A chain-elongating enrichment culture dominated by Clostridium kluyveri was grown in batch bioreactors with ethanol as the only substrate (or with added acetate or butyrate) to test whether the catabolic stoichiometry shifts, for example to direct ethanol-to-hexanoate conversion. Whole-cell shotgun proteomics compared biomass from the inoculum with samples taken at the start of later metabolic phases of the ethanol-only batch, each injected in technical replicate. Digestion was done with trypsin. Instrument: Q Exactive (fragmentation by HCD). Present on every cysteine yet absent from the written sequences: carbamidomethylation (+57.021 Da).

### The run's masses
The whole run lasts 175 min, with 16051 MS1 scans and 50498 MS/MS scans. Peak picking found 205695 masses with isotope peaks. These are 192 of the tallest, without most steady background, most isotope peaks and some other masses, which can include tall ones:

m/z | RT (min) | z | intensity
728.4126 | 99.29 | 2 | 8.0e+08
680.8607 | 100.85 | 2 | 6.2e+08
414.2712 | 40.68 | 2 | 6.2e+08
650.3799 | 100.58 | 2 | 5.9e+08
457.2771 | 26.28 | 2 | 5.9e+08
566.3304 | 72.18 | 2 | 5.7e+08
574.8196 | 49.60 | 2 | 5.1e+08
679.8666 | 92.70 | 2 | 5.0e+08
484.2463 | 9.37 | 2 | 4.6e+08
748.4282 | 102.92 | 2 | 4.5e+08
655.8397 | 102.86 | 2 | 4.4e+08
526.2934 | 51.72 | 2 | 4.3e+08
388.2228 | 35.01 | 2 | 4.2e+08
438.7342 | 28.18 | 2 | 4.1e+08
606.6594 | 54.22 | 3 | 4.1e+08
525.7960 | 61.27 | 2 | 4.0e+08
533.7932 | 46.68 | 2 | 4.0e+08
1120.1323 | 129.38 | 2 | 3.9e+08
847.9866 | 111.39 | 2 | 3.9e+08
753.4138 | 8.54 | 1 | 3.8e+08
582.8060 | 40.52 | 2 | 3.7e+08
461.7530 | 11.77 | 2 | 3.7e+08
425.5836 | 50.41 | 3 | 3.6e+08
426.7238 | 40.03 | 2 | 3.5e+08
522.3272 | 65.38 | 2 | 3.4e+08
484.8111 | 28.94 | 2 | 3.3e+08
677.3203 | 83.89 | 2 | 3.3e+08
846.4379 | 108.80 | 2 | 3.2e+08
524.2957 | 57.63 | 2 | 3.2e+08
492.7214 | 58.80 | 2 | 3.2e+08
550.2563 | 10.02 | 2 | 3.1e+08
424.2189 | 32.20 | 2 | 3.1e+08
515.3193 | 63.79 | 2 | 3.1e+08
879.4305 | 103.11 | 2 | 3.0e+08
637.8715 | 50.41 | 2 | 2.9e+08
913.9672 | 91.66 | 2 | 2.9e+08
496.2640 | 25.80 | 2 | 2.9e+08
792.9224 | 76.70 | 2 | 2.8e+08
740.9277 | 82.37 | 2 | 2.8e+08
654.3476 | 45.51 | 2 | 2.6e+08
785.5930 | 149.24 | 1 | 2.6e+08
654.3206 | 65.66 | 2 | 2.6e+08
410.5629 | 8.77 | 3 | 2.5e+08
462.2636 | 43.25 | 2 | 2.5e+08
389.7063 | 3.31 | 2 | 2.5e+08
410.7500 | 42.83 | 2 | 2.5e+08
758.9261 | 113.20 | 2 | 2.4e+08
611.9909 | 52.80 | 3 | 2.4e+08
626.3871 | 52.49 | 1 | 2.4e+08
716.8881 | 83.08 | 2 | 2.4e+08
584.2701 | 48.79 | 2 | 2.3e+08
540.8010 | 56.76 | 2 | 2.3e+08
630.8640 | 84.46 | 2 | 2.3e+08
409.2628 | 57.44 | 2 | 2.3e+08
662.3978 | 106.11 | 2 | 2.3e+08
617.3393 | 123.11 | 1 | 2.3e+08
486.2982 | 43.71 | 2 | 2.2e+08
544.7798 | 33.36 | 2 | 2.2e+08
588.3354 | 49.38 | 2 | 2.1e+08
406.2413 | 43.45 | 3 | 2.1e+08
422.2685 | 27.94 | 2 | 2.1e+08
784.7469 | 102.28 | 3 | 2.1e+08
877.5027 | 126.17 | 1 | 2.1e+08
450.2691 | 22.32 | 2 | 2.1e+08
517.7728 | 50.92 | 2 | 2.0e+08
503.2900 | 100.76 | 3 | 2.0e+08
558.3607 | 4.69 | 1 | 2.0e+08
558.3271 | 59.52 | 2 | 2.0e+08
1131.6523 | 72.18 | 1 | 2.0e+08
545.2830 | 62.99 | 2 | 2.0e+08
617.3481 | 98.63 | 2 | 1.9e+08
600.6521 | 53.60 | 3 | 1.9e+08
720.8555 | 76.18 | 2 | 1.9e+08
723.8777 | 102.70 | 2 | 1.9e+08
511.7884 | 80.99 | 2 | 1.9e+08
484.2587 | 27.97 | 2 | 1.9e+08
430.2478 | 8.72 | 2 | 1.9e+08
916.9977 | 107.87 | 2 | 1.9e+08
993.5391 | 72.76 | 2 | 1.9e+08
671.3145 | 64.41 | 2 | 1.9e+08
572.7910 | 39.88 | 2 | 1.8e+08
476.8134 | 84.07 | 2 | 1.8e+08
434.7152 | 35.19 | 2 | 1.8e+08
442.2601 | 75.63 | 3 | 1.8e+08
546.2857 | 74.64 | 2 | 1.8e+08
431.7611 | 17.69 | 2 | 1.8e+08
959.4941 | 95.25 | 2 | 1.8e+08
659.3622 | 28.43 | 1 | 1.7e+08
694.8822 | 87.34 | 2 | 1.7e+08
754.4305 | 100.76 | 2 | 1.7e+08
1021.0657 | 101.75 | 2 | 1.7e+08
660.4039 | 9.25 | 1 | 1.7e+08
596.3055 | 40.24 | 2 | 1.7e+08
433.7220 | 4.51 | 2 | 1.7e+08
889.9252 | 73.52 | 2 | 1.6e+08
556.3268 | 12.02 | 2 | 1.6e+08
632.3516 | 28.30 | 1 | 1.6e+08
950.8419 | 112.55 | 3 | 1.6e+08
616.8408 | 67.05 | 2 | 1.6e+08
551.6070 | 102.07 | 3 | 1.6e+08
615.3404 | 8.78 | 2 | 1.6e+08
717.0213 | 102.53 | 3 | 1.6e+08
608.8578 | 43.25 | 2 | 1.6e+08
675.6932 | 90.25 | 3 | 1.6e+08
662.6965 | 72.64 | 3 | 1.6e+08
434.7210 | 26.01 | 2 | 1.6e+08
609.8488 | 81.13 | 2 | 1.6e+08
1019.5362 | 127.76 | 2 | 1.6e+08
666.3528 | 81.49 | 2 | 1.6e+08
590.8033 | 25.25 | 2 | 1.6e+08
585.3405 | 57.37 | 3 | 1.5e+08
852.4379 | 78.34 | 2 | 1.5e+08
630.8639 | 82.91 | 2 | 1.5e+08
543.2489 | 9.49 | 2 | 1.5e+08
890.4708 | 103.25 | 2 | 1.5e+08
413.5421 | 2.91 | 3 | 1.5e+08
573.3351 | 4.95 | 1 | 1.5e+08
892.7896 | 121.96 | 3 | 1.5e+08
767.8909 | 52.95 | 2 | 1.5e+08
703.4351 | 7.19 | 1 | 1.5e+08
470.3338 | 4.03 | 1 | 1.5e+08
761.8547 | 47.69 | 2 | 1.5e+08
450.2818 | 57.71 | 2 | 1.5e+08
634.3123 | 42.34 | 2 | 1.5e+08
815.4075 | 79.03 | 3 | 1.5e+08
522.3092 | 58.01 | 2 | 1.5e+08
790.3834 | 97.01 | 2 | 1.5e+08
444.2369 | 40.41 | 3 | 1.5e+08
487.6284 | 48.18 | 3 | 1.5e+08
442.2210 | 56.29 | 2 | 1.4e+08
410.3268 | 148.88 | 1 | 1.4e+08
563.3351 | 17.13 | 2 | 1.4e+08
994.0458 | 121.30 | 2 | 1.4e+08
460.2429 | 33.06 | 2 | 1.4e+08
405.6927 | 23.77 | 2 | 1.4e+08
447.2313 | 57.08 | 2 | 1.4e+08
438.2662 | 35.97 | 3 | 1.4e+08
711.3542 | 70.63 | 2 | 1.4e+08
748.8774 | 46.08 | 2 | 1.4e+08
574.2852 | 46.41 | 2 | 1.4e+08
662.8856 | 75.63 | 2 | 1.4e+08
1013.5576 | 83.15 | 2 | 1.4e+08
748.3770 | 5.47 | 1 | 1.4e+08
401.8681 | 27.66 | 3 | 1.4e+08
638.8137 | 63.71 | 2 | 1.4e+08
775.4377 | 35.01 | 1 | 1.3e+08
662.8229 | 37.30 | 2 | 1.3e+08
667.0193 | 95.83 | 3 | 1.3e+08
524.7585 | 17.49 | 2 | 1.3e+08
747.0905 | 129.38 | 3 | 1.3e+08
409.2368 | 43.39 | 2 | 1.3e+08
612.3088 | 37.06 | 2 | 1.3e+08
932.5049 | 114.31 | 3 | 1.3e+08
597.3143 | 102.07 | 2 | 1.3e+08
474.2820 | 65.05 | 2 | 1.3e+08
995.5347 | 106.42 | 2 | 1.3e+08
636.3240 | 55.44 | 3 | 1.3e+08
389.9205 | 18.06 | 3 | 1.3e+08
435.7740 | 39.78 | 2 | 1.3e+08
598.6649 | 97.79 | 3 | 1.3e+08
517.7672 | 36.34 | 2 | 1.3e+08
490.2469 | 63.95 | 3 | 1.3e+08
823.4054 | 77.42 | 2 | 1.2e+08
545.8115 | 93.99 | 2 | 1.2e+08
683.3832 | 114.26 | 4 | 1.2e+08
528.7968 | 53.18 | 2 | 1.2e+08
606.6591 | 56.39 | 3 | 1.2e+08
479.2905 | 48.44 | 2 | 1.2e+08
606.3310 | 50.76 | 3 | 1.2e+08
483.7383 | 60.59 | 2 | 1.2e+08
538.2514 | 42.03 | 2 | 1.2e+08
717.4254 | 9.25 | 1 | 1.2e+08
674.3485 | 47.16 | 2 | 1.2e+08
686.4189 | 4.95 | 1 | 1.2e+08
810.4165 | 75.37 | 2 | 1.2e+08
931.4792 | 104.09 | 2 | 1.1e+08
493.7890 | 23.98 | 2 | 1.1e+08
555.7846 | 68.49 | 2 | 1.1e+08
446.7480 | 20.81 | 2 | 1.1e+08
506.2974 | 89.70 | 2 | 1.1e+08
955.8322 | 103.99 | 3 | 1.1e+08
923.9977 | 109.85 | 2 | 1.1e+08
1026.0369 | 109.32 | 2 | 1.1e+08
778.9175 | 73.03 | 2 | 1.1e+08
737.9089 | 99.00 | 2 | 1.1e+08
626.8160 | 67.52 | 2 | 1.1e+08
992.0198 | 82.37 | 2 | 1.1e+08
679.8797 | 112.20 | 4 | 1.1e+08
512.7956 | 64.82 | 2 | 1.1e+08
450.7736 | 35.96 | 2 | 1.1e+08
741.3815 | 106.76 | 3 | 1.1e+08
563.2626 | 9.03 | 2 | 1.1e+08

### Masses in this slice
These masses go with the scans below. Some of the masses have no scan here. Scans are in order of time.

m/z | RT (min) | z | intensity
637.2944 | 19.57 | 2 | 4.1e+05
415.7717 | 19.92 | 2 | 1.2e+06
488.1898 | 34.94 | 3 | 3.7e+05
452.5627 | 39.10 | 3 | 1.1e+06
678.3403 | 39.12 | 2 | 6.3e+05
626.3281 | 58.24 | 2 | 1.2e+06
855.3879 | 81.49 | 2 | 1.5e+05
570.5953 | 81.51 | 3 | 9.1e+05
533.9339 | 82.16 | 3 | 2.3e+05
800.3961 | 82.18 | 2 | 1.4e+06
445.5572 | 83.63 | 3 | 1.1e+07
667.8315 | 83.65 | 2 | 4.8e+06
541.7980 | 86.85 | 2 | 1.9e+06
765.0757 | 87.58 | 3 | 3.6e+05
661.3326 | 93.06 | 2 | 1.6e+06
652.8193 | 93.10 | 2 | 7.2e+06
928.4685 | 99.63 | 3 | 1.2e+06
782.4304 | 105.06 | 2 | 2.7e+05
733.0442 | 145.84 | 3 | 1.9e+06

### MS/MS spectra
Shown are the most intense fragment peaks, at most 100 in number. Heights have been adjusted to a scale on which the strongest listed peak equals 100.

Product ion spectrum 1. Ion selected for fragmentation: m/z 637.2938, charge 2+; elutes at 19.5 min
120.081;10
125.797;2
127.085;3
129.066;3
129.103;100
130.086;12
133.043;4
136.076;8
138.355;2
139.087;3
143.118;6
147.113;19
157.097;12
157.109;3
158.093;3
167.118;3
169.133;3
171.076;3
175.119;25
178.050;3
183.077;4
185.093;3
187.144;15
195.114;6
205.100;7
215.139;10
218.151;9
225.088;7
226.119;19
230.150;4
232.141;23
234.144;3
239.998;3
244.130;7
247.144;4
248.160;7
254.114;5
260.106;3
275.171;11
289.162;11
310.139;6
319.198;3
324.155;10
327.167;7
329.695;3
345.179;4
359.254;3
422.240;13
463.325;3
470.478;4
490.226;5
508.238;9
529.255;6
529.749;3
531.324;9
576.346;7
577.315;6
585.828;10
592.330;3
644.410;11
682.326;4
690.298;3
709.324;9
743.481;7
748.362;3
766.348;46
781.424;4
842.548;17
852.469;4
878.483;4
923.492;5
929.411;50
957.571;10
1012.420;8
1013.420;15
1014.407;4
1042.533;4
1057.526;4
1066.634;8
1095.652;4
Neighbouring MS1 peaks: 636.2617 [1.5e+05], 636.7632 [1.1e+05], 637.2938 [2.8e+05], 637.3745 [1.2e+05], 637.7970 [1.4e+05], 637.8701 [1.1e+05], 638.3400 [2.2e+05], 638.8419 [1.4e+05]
Identified fragments: 175.12 [y(1)] | 289.16 [y(2)] | 766.35 [y(7)] | 929.41 [y(8)] | 529.26 [y(9)^2] | 345.18 [b(3)] | 508.24 [b(4)] | 709.32 [b(7)] | 157.11 [y(1)-H2O] | 158.09 [y(1)-NH3] | 327.17 [b(3)-H2O] | 490.23 [b(4)-H2O] | 120.08 [imm. F] | 136.08 [imm. Y]
Proposed peptides:
  TDKYGGSFENR - 0.99

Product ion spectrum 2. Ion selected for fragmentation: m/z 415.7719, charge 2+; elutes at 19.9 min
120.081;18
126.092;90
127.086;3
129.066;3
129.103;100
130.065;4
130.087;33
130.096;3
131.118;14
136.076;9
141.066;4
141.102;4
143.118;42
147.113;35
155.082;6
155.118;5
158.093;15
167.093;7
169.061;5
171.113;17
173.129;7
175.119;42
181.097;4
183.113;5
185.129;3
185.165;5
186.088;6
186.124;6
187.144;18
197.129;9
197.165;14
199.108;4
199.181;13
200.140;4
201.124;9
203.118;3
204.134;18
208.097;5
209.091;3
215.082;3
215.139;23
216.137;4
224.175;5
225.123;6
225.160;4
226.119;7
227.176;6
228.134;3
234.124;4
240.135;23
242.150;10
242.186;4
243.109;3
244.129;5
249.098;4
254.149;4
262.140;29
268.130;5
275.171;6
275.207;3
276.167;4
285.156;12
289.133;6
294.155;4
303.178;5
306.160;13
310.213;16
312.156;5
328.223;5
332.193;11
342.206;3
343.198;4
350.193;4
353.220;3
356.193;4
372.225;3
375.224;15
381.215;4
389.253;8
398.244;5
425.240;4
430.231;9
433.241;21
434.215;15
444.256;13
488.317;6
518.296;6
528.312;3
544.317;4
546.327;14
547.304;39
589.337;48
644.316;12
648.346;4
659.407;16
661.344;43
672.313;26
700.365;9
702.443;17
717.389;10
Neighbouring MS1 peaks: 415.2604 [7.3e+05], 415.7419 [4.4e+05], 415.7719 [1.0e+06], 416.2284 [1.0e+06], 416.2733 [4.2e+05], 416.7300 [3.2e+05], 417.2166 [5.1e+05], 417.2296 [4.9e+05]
Identified fragments: 147.11 [y(1)] | 262.14 [y(2)] | 375.22 [y(3)] | 702.44 [y(6)] | 242.19 [b(2)] | 129.10 [y(1)-H2O] | 130.09 [y(1)-NH3] | 244.13 [y(2)-H2O] | 224.18 [b(2)-H2O] | 225.16 [b(2)-NH3]
Proposed peptides:
  KLTLIDK - 0.90

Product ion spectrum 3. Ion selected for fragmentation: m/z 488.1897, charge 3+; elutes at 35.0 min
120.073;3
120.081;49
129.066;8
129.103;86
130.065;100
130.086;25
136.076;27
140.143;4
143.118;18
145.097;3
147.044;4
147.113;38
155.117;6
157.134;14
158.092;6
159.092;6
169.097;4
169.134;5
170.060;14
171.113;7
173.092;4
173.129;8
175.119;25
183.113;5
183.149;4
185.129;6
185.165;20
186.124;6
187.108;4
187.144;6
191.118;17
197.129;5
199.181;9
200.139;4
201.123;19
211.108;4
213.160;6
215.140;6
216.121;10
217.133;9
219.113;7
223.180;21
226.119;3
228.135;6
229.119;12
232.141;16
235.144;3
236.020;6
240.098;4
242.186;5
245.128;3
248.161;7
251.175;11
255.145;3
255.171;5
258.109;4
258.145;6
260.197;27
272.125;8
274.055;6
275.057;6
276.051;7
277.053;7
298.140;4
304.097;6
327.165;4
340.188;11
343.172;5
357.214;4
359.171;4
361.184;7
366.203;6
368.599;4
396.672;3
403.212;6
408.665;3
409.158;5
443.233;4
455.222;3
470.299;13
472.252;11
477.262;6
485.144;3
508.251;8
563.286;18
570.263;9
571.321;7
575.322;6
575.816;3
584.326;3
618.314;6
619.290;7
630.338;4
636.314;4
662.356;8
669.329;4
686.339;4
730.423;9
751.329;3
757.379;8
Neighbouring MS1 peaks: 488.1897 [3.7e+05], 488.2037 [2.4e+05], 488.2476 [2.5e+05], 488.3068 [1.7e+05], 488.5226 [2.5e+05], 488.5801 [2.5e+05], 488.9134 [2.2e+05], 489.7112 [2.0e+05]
Identified fragments: no assignments
Proposed peptides: no reliable match

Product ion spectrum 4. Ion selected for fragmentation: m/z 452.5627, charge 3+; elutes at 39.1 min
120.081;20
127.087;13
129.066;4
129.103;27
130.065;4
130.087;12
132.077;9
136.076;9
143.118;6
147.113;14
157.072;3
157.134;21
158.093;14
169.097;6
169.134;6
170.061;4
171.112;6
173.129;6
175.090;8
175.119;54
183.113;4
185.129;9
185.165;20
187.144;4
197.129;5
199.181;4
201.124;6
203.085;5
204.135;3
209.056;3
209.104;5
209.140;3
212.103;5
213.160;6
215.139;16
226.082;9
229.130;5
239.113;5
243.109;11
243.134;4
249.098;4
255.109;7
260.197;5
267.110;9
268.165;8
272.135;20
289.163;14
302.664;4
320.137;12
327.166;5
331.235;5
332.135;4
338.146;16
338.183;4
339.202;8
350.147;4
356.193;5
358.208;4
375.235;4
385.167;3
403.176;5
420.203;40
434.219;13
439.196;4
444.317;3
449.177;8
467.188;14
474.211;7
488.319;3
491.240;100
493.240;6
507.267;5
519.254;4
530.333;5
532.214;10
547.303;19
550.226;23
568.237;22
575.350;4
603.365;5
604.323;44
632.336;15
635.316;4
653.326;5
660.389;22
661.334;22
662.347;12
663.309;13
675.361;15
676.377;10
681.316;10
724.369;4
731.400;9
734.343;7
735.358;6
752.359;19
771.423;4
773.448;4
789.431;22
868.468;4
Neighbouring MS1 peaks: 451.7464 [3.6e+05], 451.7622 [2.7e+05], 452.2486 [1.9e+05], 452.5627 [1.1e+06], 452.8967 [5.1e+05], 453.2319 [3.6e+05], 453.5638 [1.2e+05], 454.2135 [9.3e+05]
Identified fragments: 175.12 [y(1)] | 289.16 [y(2)] | 420.20 [y(3)] | 491.24 [y(4)] | 604.32 [y(5)] | 302.66 [y(5)^2] | 675.36 [y(6)] | 338.18 [y(6)^2] | 338.15 [b(3)] | 467.19 [b(4)] | 568.24 [b(5)] | 681.32 [b(6)] | 752.36 [b(7)] | 158.09 [y(1)-NH3] | 272.14 [y(2)-NH3] | 403.18 [y(3)-NH3] | 474.21 [y(4)-NH3] | 771.42 [y(7)-NH3] | 320.14 [b(3)-H2O] | 449.18 [b(4)-H2O] | 550.23 [b(5)-H2O] | 663.31 [b(6)-H2O] | 734.34 [b(7)-H2O] | 439.20 [a(4)] | 653.33 [a(6)] | 157.13 [internal IA-CO] | 175.09 [internal AM-CO] | 185.13 [internal IA] | 187.14 [internal TI-CO] | 197.13 [internal TI-H2O] | 203.09 [internal AM] | 209.10 [internal AH] | 215.14 [internal TI] | 239.11 [internal HE-CO] | 249.10 [internal HE-H2O] | 267.11 [internal HE]
Proposed peptides:
  EAHETIAIAMNR - 0.98

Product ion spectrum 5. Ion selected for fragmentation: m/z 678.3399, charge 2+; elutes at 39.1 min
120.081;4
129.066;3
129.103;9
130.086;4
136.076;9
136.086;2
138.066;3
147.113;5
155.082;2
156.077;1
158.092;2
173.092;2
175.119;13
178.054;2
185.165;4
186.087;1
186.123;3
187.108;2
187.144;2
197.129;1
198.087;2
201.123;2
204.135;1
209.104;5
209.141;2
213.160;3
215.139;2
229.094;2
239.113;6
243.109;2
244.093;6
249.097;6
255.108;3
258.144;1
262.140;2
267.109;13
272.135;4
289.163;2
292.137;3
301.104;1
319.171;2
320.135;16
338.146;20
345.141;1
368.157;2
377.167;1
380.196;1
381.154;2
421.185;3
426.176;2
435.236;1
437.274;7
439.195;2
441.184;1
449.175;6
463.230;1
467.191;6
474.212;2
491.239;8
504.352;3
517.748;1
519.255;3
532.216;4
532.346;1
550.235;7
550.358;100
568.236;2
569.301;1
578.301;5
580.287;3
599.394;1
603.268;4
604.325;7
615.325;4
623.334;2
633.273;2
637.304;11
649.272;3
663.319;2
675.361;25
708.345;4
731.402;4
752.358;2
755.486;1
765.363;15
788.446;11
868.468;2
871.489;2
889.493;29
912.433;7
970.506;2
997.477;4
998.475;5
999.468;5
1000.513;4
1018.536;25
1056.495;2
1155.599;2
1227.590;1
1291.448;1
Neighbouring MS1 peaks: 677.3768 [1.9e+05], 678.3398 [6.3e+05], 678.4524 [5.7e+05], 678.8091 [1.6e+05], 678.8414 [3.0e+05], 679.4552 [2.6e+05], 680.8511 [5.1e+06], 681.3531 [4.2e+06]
The same neutral mass as scan 4, at another charge and at about the same time. Recurring here: that scan's b(4), b(5), b(7), y(1), y(2), y(4), y(5) and y(6).
Identified fragments: 175.12 [y(1)] | 289.16 [y(2)] | 491.24 [y(4)] | 604.33 [y(5)] | 675.36 [y(6)] | 788.45 [y(7)] | 889.49 [y(8)] | 1018.54 [y(9)] | 1155.60 [y(10)] | 578.30 [y(10)^2] | 338.15 [b(3)] | 467.19 [b(4)] | 568.24 [b(5)] | 752.36 [b(7)] | 158.09 [y(1)-NH3] | 272.14 [y(2)-NH3] | 474.21 [y(4)-NH3] | 871.49 [y(8)-H2O] | 569.30 [y(10)-H2O^2] | 320.14 [b(3)-H2O] | 449.18 [b(4)-H2O] | 173.09 [a(2)] | 439.20 [a(4)] | 368.16 [internal HET]
Proposed peptides:
  EAHETIAIAMNR - 0.99

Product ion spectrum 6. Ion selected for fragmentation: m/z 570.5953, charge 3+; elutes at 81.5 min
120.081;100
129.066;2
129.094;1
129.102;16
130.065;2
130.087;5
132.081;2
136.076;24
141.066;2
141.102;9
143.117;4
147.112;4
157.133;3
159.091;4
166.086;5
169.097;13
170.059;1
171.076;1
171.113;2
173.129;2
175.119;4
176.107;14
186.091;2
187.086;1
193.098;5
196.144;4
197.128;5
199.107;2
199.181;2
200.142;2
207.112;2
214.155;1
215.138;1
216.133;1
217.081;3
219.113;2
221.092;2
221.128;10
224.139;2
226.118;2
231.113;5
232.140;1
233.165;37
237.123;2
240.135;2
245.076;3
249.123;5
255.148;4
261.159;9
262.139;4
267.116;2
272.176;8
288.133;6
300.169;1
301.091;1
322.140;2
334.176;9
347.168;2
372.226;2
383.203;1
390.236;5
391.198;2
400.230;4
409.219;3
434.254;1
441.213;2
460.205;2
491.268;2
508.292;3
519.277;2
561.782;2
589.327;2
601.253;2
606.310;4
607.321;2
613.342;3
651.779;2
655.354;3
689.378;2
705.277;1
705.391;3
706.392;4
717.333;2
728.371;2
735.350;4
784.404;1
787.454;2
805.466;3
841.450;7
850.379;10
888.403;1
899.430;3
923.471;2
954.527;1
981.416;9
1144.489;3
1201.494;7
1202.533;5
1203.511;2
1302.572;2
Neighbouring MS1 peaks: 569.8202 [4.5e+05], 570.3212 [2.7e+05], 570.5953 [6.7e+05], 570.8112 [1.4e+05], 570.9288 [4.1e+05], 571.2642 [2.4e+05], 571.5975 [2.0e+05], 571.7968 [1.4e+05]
Identified fragments: 147.11 [y(1)] | 262.14 [y(2)] | 390.24 [y(3)] | 519.28 [y(4)] | 606.31 [y(5)] | 735.35 [y(6)] | 850.38 [y(7)] | 981.42 [y(8)] | 1144.49 [y(9)] | 1201.49 [y(10)] | 601.25 [y(10)^2] | 651.78 [y(11)^2] | 261.16 [b(2)] | 129.10 [y(1)-H2O] | 130.09 [y(1)-NH3] | 372.23 [y(3)-H2O] | 717.33 [y(6)-H2O] | 491.27 [b(4)-H2O] | 233.17 [a(2)] | 193.10 [internal GY-CO] | 217.08 [internal ES] | 221.09 [internal GY] | 221.13 [internal FT-CO] | 231.11 [internal FT-H2O] | 245.08 [internal DE] | 249.12 [internal FT] | 322.14 [internal TGY] | 460.21 [internal SEKD] | 120.08 [imm. F] | 136.08 [imm. Y]
Proposed peptides:
  FLFTGYMDESEKDK - 0.99

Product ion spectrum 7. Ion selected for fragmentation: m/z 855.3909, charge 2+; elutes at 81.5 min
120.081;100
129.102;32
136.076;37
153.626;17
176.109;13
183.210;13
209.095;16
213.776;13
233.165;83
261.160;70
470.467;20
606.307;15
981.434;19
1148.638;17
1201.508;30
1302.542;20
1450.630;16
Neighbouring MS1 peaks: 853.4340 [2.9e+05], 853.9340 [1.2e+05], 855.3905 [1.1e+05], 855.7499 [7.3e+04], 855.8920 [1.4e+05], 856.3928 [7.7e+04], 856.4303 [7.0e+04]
The same neutral mass as scan 6, at another charge and at about the same time. The peaks in common include that scan's b(2), y(5), y(8) and y(10).
Identified fragments: 606.31 [y(5)] | 981.43 [y(8)] | 1201.51 [y(10)] | 1302.54 [y(11)] | 261.16 [b(2)] | 129.10 [y(1)-H2O] | 233.17 [a(2)] | 120.08 [imm. F] | 136.08 [imm. Y]
Proposed peptides:
  FLFTGYMDESEKDK - 0.90

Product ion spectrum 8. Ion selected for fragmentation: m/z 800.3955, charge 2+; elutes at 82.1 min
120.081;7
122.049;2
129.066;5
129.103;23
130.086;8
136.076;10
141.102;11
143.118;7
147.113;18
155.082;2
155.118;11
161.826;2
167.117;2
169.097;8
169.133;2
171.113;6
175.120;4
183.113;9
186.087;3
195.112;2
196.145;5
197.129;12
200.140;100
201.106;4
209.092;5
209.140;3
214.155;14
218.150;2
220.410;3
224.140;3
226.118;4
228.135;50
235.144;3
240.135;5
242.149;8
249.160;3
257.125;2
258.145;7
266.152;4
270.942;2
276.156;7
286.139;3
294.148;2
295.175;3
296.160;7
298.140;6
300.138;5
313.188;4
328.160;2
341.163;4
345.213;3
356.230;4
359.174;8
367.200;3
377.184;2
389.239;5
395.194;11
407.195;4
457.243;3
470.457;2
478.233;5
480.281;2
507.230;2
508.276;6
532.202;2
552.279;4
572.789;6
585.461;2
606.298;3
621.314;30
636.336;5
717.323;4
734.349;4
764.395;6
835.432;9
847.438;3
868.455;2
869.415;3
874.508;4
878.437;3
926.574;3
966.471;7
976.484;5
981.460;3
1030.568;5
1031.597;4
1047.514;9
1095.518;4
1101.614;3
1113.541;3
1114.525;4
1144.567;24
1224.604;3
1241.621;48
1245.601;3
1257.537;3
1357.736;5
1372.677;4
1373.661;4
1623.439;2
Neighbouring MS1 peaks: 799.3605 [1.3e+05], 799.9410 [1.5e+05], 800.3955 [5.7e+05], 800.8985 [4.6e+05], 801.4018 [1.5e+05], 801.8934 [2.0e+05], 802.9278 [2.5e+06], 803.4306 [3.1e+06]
Identified fragments: 147.11 [y(1)] | 276.16 [y(2)] | 407.20 [y(3)] | 478.23 [y(4)] | 606.30 [y(5)] | 734.35 [y(6)] | 847.44 [y(7)] | 976.48 [y(8)] | 1047.51 [y(9)] | 1144.57 [y(10)] | 572.79 [y(10)^2] | 1241.62 [y(11)] | 621.31 [y(11)^2] | 1372.68 [y(12)] | 228.14 [b(2)] | 359.17 [b(3)] | 129.10 [y(1)-H2O] | 130.09 [y(1)-NH3] | 258.15 [y(2)-H2O] | 717.32 [y(6)-NH3] | 1224.60 [y(11)-NH3] | 341.16 [b(3)-H2O] | 200.14 [a(2)] | 141.10 [internal PA-CO] | 167.12 [internal PP-CO] | 169.10 [internal PA] | 195.11 [internal PP] | 214.16 [internal IQ-CO] | 242.15 [internal IQ] | 257.13 [internal QQ] | 266.15 [internal PPA] | 298.14 [internal PAE] | 328.16 [internal QQA] | 395.19 [internal PPAE] | 508.28 [internal PPAEI] | 636.34 [internal PPAEIQ]
Proposed peptides:
  NIMPPAEIQQAMEK - 0.99

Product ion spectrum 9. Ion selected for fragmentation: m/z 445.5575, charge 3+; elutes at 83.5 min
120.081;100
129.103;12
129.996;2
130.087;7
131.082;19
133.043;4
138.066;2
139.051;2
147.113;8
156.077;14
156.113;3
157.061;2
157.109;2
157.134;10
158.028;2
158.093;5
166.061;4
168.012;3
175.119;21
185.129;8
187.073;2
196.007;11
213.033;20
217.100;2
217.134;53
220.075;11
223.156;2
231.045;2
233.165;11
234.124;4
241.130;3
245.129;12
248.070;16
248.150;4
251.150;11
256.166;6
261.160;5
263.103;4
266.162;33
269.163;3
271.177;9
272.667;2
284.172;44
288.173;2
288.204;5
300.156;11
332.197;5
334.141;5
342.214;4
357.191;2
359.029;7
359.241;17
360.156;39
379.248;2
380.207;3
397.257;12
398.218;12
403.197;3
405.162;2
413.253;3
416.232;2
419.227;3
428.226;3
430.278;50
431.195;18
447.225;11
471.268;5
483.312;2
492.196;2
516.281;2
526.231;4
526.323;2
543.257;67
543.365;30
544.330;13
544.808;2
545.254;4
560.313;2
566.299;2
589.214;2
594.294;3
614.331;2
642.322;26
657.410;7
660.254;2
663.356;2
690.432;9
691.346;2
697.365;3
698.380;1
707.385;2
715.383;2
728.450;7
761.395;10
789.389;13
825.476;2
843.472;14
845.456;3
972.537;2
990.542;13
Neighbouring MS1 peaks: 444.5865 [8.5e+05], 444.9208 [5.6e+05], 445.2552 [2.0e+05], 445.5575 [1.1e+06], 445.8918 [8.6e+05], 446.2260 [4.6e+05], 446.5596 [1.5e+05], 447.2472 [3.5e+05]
Identified fragments: 147.11 [y(1)] | 284.17 [y(2)] | 397.26 [y(3)] | 544.33 [y(4)] | 272.67 [y(4)^2] | 657.41 [y(5)] | 728.45 [y(6)] | 843.47 [y(7)] | 990.54 [y(8)] | 248.07 [b(2)] | 492.20 [b(4)] | 129.10 [y(1)-H2O] | 130.09 [y(1)-NH3] | 266.16 [y(2)-H2O] | 379.25 [y(3)-H2O] | 972.54 [y(8)-H2O] | 589.21 [b(5)-H2O] | 660.25 [b(6)-H2O] | 220.08 [a(2)] | 300.16 [internal DAI] | 332.20 [internal AIF] | 334.14 [internal FDA] | 360.16 [internal PFD] | 398.22 [internal FIH] | 405.16 [internal CPF] | 431.20 [internal PFDA] | 447.23 [internal FDAI] | 691.35 [internal PFDAIF] | 120.08 [imm. F] | 133.04 [imm. C(cam)]
Proposed peptides:
  SCPFDAIFIHK - 0.99

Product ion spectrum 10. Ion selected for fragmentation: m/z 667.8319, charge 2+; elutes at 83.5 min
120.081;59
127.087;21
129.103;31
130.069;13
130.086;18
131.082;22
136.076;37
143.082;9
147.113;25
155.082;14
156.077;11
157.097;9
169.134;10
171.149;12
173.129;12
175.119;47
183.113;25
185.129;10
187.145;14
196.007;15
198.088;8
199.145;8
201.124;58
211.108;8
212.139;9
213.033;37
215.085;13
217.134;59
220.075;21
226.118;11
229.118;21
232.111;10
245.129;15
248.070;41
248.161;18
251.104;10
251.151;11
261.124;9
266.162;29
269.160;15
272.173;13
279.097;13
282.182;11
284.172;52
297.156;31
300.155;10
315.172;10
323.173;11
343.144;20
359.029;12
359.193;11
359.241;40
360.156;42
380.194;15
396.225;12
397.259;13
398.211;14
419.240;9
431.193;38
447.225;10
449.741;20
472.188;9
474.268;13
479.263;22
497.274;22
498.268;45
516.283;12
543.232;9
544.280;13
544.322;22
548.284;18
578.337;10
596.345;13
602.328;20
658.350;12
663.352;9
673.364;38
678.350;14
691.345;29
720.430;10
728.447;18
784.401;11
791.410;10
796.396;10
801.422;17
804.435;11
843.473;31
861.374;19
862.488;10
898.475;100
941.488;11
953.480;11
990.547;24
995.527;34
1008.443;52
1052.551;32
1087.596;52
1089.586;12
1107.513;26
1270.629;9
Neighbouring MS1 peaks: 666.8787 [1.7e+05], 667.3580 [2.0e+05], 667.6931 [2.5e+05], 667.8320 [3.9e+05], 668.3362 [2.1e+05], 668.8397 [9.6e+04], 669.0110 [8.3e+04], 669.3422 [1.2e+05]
The same neutral mass as scan 9, in a different charge state and at about the same time. Shared peaks include that scan's b(2), y(1), y(2), y(3), y(4), y(6), y(7) and y(8).
Identified fragments: 147.11 [y(1)] | 284.17 [y(2)] | 397.26 [y(3)] | 544.32 [y(4)] | 728.45 [y(6)] | 843.47 [y(7)] | 990.55 [y(8)] | 1087.60 [y(9)] | 248.07 [b(2)] | 129.10 [y(1)-H2O] | 130.09 [y(1)-NH3] | 266.16 [y(2)-H2O] | 220.08 [a(2)] | 120.08 [imm. F]
Proposed peptides:
  SCPFDAIFIHK - 0.99

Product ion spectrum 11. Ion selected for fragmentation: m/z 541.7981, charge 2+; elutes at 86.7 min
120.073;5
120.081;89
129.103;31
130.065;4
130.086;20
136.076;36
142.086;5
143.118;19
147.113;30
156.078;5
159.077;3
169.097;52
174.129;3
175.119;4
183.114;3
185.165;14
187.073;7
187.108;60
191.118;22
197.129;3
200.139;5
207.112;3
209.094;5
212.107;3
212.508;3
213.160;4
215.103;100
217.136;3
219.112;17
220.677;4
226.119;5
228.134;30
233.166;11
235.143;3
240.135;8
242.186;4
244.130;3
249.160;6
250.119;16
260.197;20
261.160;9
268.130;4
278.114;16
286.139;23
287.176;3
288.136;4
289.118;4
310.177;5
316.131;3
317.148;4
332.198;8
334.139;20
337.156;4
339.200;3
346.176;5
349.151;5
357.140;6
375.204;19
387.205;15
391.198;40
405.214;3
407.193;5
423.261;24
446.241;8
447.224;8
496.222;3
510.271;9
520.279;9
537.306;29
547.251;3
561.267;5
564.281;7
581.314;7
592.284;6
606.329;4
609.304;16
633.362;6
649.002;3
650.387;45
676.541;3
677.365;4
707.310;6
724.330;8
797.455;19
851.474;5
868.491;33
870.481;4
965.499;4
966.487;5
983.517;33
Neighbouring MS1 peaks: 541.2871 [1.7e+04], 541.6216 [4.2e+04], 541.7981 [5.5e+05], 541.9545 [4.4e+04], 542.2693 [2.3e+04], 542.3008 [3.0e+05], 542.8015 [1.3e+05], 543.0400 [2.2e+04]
Identified fragments: 147.11 [y(1)] | 260.20 [y(2)] | 423.26 [y(3)] | 537.31 [y(4)] | 650.39 [y(5)] | 797.46 [y(6)] | 868.49 [y(7)] | 983.52 [y(8)] | 215.10 [b(2)] | 286.14 [b(3)] | 129.10 [y(1)-H2O] | 130.09 [y(1)-NH3] | 242.19 [y(2)-H2O] | 520.28 [y(4)-NH3] | 633.36 [y(5)-NH3] | 851.47 [y(7)-NH3] | 966.49 [y(8)-NH3] | 268.13 [b(3)-H2O] | 187.11 [a(2)] | 159.08 [internal DA-CO] | 187.07 [internal DA] | 191.12 [internal AF-CO] | 200.14 [internal LN-CO] | 219.11 [internal AF] | 228.13 [internal LN] | 233.17 [internal FL-CO] | 250.12 [internal NY-CO] | 261.16 [internal FL] | 278.11 [internal NY] | 332.20 [internal AFL] | 334.14 [internal DAF] | 375.20 [internal FLN] | 391.20 [internal LNY] | 446.24 [internal AFLN] | 447.22 [internal DAFL] | 120.08 [imm. F] | 136.08 [imm. Y]
Proposed peptides:
  VDAFLNYIK - 0.99

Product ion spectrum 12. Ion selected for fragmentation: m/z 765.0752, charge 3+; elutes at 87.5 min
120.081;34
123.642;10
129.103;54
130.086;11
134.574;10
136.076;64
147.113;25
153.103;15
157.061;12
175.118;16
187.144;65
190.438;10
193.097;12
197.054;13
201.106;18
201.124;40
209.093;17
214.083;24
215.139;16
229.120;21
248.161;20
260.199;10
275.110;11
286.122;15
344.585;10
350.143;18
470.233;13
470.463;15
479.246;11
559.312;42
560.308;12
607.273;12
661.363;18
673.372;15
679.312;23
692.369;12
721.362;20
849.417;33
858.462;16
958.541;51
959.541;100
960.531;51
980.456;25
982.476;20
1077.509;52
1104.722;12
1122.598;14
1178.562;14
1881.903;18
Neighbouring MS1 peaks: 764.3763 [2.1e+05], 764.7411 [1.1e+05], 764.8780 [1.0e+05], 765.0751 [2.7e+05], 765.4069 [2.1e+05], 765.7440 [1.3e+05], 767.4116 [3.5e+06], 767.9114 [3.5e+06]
Identified fragments: 147.11 [y(1)] | 248.16 [y(2)] | 679.31 [y(6)] | 849.42 [y(8)] | 980.46 [y(9)] | 1077.51 [y(10)] | 1178.56 [y(11)] | 215.14 [b(2)] | 692.37 [b(6)] | 129.10 [y(1)-H2O] | 130.09 [y(1)-NH3] | 187.14 [a(2)] | 286.12 [internal PMG] | 673.37 [internal PHDPLL]
Proposed peptides:
  TIKPHDPLLVTPMGIAMNDTK isolated at M+1 - 0.90

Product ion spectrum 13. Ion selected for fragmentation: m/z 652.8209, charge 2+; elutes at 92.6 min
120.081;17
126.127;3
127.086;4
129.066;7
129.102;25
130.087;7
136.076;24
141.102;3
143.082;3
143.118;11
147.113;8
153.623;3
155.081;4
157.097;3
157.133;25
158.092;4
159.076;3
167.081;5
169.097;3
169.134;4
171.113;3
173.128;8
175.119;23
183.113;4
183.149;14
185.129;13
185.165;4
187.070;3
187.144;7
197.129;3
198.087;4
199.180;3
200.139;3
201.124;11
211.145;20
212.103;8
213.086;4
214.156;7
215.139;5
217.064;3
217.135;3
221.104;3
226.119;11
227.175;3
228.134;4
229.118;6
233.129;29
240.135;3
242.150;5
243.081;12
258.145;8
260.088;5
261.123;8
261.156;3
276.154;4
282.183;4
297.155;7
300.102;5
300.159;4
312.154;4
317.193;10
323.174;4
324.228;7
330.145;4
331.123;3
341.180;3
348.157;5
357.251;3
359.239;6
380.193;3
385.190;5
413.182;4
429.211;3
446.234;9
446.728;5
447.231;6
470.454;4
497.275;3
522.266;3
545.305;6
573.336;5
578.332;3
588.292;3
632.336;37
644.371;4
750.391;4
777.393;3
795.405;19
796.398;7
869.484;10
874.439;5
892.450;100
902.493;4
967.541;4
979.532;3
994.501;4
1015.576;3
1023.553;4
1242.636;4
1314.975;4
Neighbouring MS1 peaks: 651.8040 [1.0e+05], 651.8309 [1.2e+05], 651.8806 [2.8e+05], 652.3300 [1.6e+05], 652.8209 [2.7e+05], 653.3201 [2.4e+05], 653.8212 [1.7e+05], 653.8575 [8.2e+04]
Identified fragments: 175.12 [y(1)] | 317.19 [y(3)] | 446.23 [y(4)] | 545.31 [y(5)] | 632.34 [y(6)] | 795.41 [y(7)] | 892.45 [y(8)] | 446.73 [y(8)^2] | 243.08 [b(2)] | 300.10 [b(3)] | 413.18 [b(4)] | 158.09 [y(1)-NH3] | 429.21 [y(4)-NH3] | 777.39 [y(7)-H2O] | 874.44 [y(8)-H2O] | 588.29 [y(11)-H2O^2] | 385.19 [a(4)] | 330.15 [internal PYS-H2O] | 348.16 [internal PYS] | 136.08 [imm. Y]
Proposed peptides:
  [-17.0265]-QMGLPYSVEAAR - 0.99

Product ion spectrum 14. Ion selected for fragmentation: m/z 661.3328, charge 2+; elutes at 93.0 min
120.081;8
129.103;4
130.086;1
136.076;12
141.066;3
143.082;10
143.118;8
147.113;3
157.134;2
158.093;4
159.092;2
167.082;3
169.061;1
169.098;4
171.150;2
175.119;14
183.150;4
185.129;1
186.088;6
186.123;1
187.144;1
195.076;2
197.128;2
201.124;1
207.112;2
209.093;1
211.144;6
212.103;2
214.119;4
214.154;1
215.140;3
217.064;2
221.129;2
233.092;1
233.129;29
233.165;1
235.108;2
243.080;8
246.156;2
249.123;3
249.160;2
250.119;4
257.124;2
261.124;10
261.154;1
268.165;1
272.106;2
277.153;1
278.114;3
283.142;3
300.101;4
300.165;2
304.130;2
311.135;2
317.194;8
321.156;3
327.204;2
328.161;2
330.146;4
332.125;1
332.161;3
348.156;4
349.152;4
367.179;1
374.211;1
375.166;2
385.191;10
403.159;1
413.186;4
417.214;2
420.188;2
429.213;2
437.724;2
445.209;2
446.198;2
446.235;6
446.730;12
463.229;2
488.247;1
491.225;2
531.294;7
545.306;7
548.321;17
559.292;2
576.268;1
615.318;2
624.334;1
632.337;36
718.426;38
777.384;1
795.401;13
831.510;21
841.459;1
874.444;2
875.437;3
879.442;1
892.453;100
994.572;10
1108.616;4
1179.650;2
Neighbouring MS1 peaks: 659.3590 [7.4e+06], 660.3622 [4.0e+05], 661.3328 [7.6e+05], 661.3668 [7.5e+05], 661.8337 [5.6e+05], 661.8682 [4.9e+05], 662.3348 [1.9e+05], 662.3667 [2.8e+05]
Compared with scan 13, this peptide measures about 17.02 Da heavier. Shared peaks include scan 13's y(1), y(3), y(4), y(5), y(6), y(7), y(8) and y(8)^2.
Identified fragments: 175.12 [y(1)] | 246.16 [y(2)] | 317.19 [y(3)] | 446.24 [y(4)] | 545.31 [y(5)] | 632.34 [y(6)] | 795.40 [y(7)] | 892.45 [y(8)] | 446.73 [y(8)^2] | 158.09 [y(1)-NH3] | 300.17 [y(3)-NH3] | 429.21 [y(4)-NH3] | 777.38 [y(7)-H2O] | 874.44 [y(8)-H2O] | 437.72 [y(8)-H2O^2] | 243.08 [b(2)-NH3] | 300.10 [b(3)-NH3] | 413.19 [b(4)-NH3] | 143.08 [internal AA] | 183.15 [internal LP-CO] | 211.14 [internal LP] | 233.13 [internal PY-CO] | 261.12 [internal PY] | 268.17 [internal GLP] | 330.15 [internal PYS-H2O] | 348.16 [internal PYS] | 374.21 [internal LPY] | 576.27 [internal PYSVE] | 136.08 [imm. Y]
Proposed peptides:
  QMGLPYSVEAAR - 0.99

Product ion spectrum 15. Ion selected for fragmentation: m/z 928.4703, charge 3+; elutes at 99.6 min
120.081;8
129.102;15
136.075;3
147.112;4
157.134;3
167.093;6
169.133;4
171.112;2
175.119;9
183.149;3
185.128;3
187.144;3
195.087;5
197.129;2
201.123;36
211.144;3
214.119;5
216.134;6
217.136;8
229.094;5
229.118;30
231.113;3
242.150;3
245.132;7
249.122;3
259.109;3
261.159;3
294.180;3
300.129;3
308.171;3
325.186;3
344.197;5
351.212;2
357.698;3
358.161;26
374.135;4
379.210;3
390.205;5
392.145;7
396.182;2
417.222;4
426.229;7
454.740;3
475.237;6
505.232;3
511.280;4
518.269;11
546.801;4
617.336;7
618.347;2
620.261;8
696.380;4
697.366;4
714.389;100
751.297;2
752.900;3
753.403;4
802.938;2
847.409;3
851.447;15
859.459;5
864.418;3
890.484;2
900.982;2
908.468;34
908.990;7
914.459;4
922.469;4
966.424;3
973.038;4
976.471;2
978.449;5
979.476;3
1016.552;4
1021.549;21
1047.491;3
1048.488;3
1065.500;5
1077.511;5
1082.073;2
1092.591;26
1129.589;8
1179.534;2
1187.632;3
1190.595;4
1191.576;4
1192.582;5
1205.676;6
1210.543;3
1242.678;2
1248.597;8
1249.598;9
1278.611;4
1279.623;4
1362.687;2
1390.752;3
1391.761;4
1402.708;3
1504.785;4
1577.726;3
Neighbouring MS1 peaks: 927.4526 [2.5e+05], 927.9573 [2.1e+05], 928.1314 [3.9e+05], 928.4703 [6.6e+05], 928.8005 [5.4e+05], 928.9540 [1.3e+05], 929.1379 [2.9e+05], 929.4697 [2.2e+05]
Identified fragments: 175.12 [y(1)] | 390.21 [y(4)] | 518.27 [y(6)] | 617.34 [y(7)] | 714.39 [y(8)] | 357.70 [y(8)^2] | 851.45 [y(9)] | 426.23 [y(9)^2] | 908.47 [y(10)] | 454.74 [y(10)^2] | 1021.55 [y(11)] | 511.28 [y(11)^2] | 1092.59 [y(12)] | 546.80 [y(12)^2] | 1205.68 [y(13)] | 1390.75 [y(16)] | 1504.79 [y(17)] | 752.90 [y(17)^2] | 859.46 [y(19)^2] | 908.99 [y(20)^2] | 973.04 [y(21)^2] | 1016.55 [y(22)^2] | 1082.07 [y(23)^2] | 229.12 [b(2)] | 358.16 [b(3)] | 505.23 [b(4)] | 620.26 [b(5)] | 751.30 [b(6)] | 966.42 [b(8)] | 1065.50 [b(9)] | 1179.53 [b(10)] | 1278.61 [b(11)] | 1577.73 [b(15)] | 696.38 [y(8)-H2O] | 697.37 [y(8)-NH3] | 417.22 [y(9)-H2O^2] | 1047.49 [b(9)-H2O] | 201.12 [a(2)] | 922.47 [prec-NH3^3] | 157.13 [internal AI-CO] | 167.09 [internal GH-CO] | 169.13 [internal PV-CO] | 171.11 [internal LG] | 185.13 [internal AI] | 195.09 [internal GH] | 197.13 [internal PV] | 214.12 [internal VN] | 216.13 [internal SK] | 229.09 [internal NGG] | 242.15 [internal GAI] | 300.13 [internal NGGA] | 308.17 [internal LGH] | 325.19 [internal PVGA] | 374.14 [internal EFD-H2O] | 379.21 [internal ALGH] | 392.15 [internal EFD] | 120.08 [imm. F] | 753.40 [y(17)^2 iso1] | 1048.49 [b(9)-H2O iso1] | 1279.62 [b(11) iso1] | 1391.76 [y(16) iso1]
Proposed peptides:
  DLEFDMSKVNVNGGAIALGHPVGASGAR isolated at M+1 - 0.99

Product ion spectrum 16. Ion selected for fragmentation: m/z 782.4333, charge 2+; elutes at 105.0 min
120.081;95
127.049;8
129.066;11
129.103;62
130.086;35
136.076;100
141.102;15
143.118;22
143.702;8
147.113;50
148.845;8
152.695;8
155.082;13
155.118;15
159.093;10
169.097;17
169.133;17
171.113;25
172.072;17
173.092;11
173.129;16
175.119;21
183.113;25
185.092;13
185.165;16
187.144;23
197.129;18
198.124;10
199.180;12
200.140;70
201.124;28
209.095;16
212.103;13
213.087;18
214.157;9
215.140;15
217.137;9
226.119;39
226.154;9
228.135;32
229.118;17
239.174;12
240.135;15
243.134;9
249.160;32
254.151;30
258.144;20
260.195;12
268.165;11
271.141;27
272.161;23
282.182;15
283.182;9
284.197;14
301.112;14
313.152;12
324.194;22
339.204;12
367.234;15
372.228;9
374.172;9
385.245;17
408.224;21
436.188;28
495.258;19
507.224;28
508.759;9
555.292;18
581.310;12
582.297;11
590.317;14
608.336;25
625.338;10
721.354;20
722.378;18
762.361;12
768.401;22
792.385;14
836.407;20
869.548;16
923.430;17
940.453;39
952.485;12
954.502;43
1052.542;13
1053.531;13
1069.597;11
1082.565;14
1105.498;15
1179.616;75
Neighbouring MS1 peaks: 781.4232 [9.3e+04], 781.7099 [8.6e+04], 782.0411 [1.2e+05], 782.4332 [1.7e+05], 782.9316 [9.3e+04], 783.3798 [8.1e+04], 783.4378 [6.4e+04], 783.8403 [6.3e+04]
Identified fragments: 147.11 [y(1)] | 408.22 [y(4)] | 555.29 [y(5)] | 768.40 [y(7)] | 954.50 [y(9)] | 1082.57 [y(10)] | 1179.62 [y(11)] | 590.32 [y(11)^2] | 171.11 [b(2)] | 284.20 [b(3)] | 385.25 [b(4)] | 129.10 [y(1)-H2O] | 130.09 [y(1)-NH3] | 581.31 [y(11)-H2O^2] | 367.23 [b(4)-H2O] | 143.12 [a(2)] | 254.15 [internal GLT-H2O] | 272.16 [internal GLT] | 313.15 [internal PQS] | 120.08 [imm. F]
Proposed peptides:
  IGLTPQSVNVFGGFK - 0.99

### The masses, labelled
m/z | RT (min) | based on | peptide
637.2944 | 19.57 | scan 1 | TDKYGGSFENR
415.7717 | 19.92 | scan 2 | KLTLIDK
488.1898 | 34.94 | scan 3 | unknown
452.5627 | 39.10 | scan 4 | EAHETIAIAMNR
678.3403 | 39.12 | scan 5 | EAHETIAIAMNR
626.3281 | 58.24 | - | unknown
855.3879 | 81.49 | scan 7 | FLFTGYMDESEKDK
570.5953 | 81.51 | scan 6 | FLFTGYMDESEKDK
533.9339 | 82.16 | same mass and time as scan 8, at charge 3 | NIMPPAEIQQAMEK
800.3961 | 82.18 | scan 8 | NIMPPAEIQQAMEK
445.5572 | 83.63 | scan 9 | SCPFDAIFIHK
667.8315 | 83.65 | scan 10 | SCPFDAIFIHK
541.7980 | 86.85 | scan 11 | VDAFLNYIK
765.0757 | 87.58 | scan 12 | TIKPHDPLLVTPMGIAMNDTK isolated at M+1
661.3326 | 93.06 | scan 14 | QMGLPYSVEAAR
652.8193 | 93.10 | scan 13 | [-17.0265]-QMGLPYSVEAAR
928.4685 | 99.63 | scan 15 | DLEFDMSKVNVNGGAIALGHPVGASGAR isolated at M+1
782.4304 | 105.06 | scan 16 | IGLTPQSVNVFGGFK
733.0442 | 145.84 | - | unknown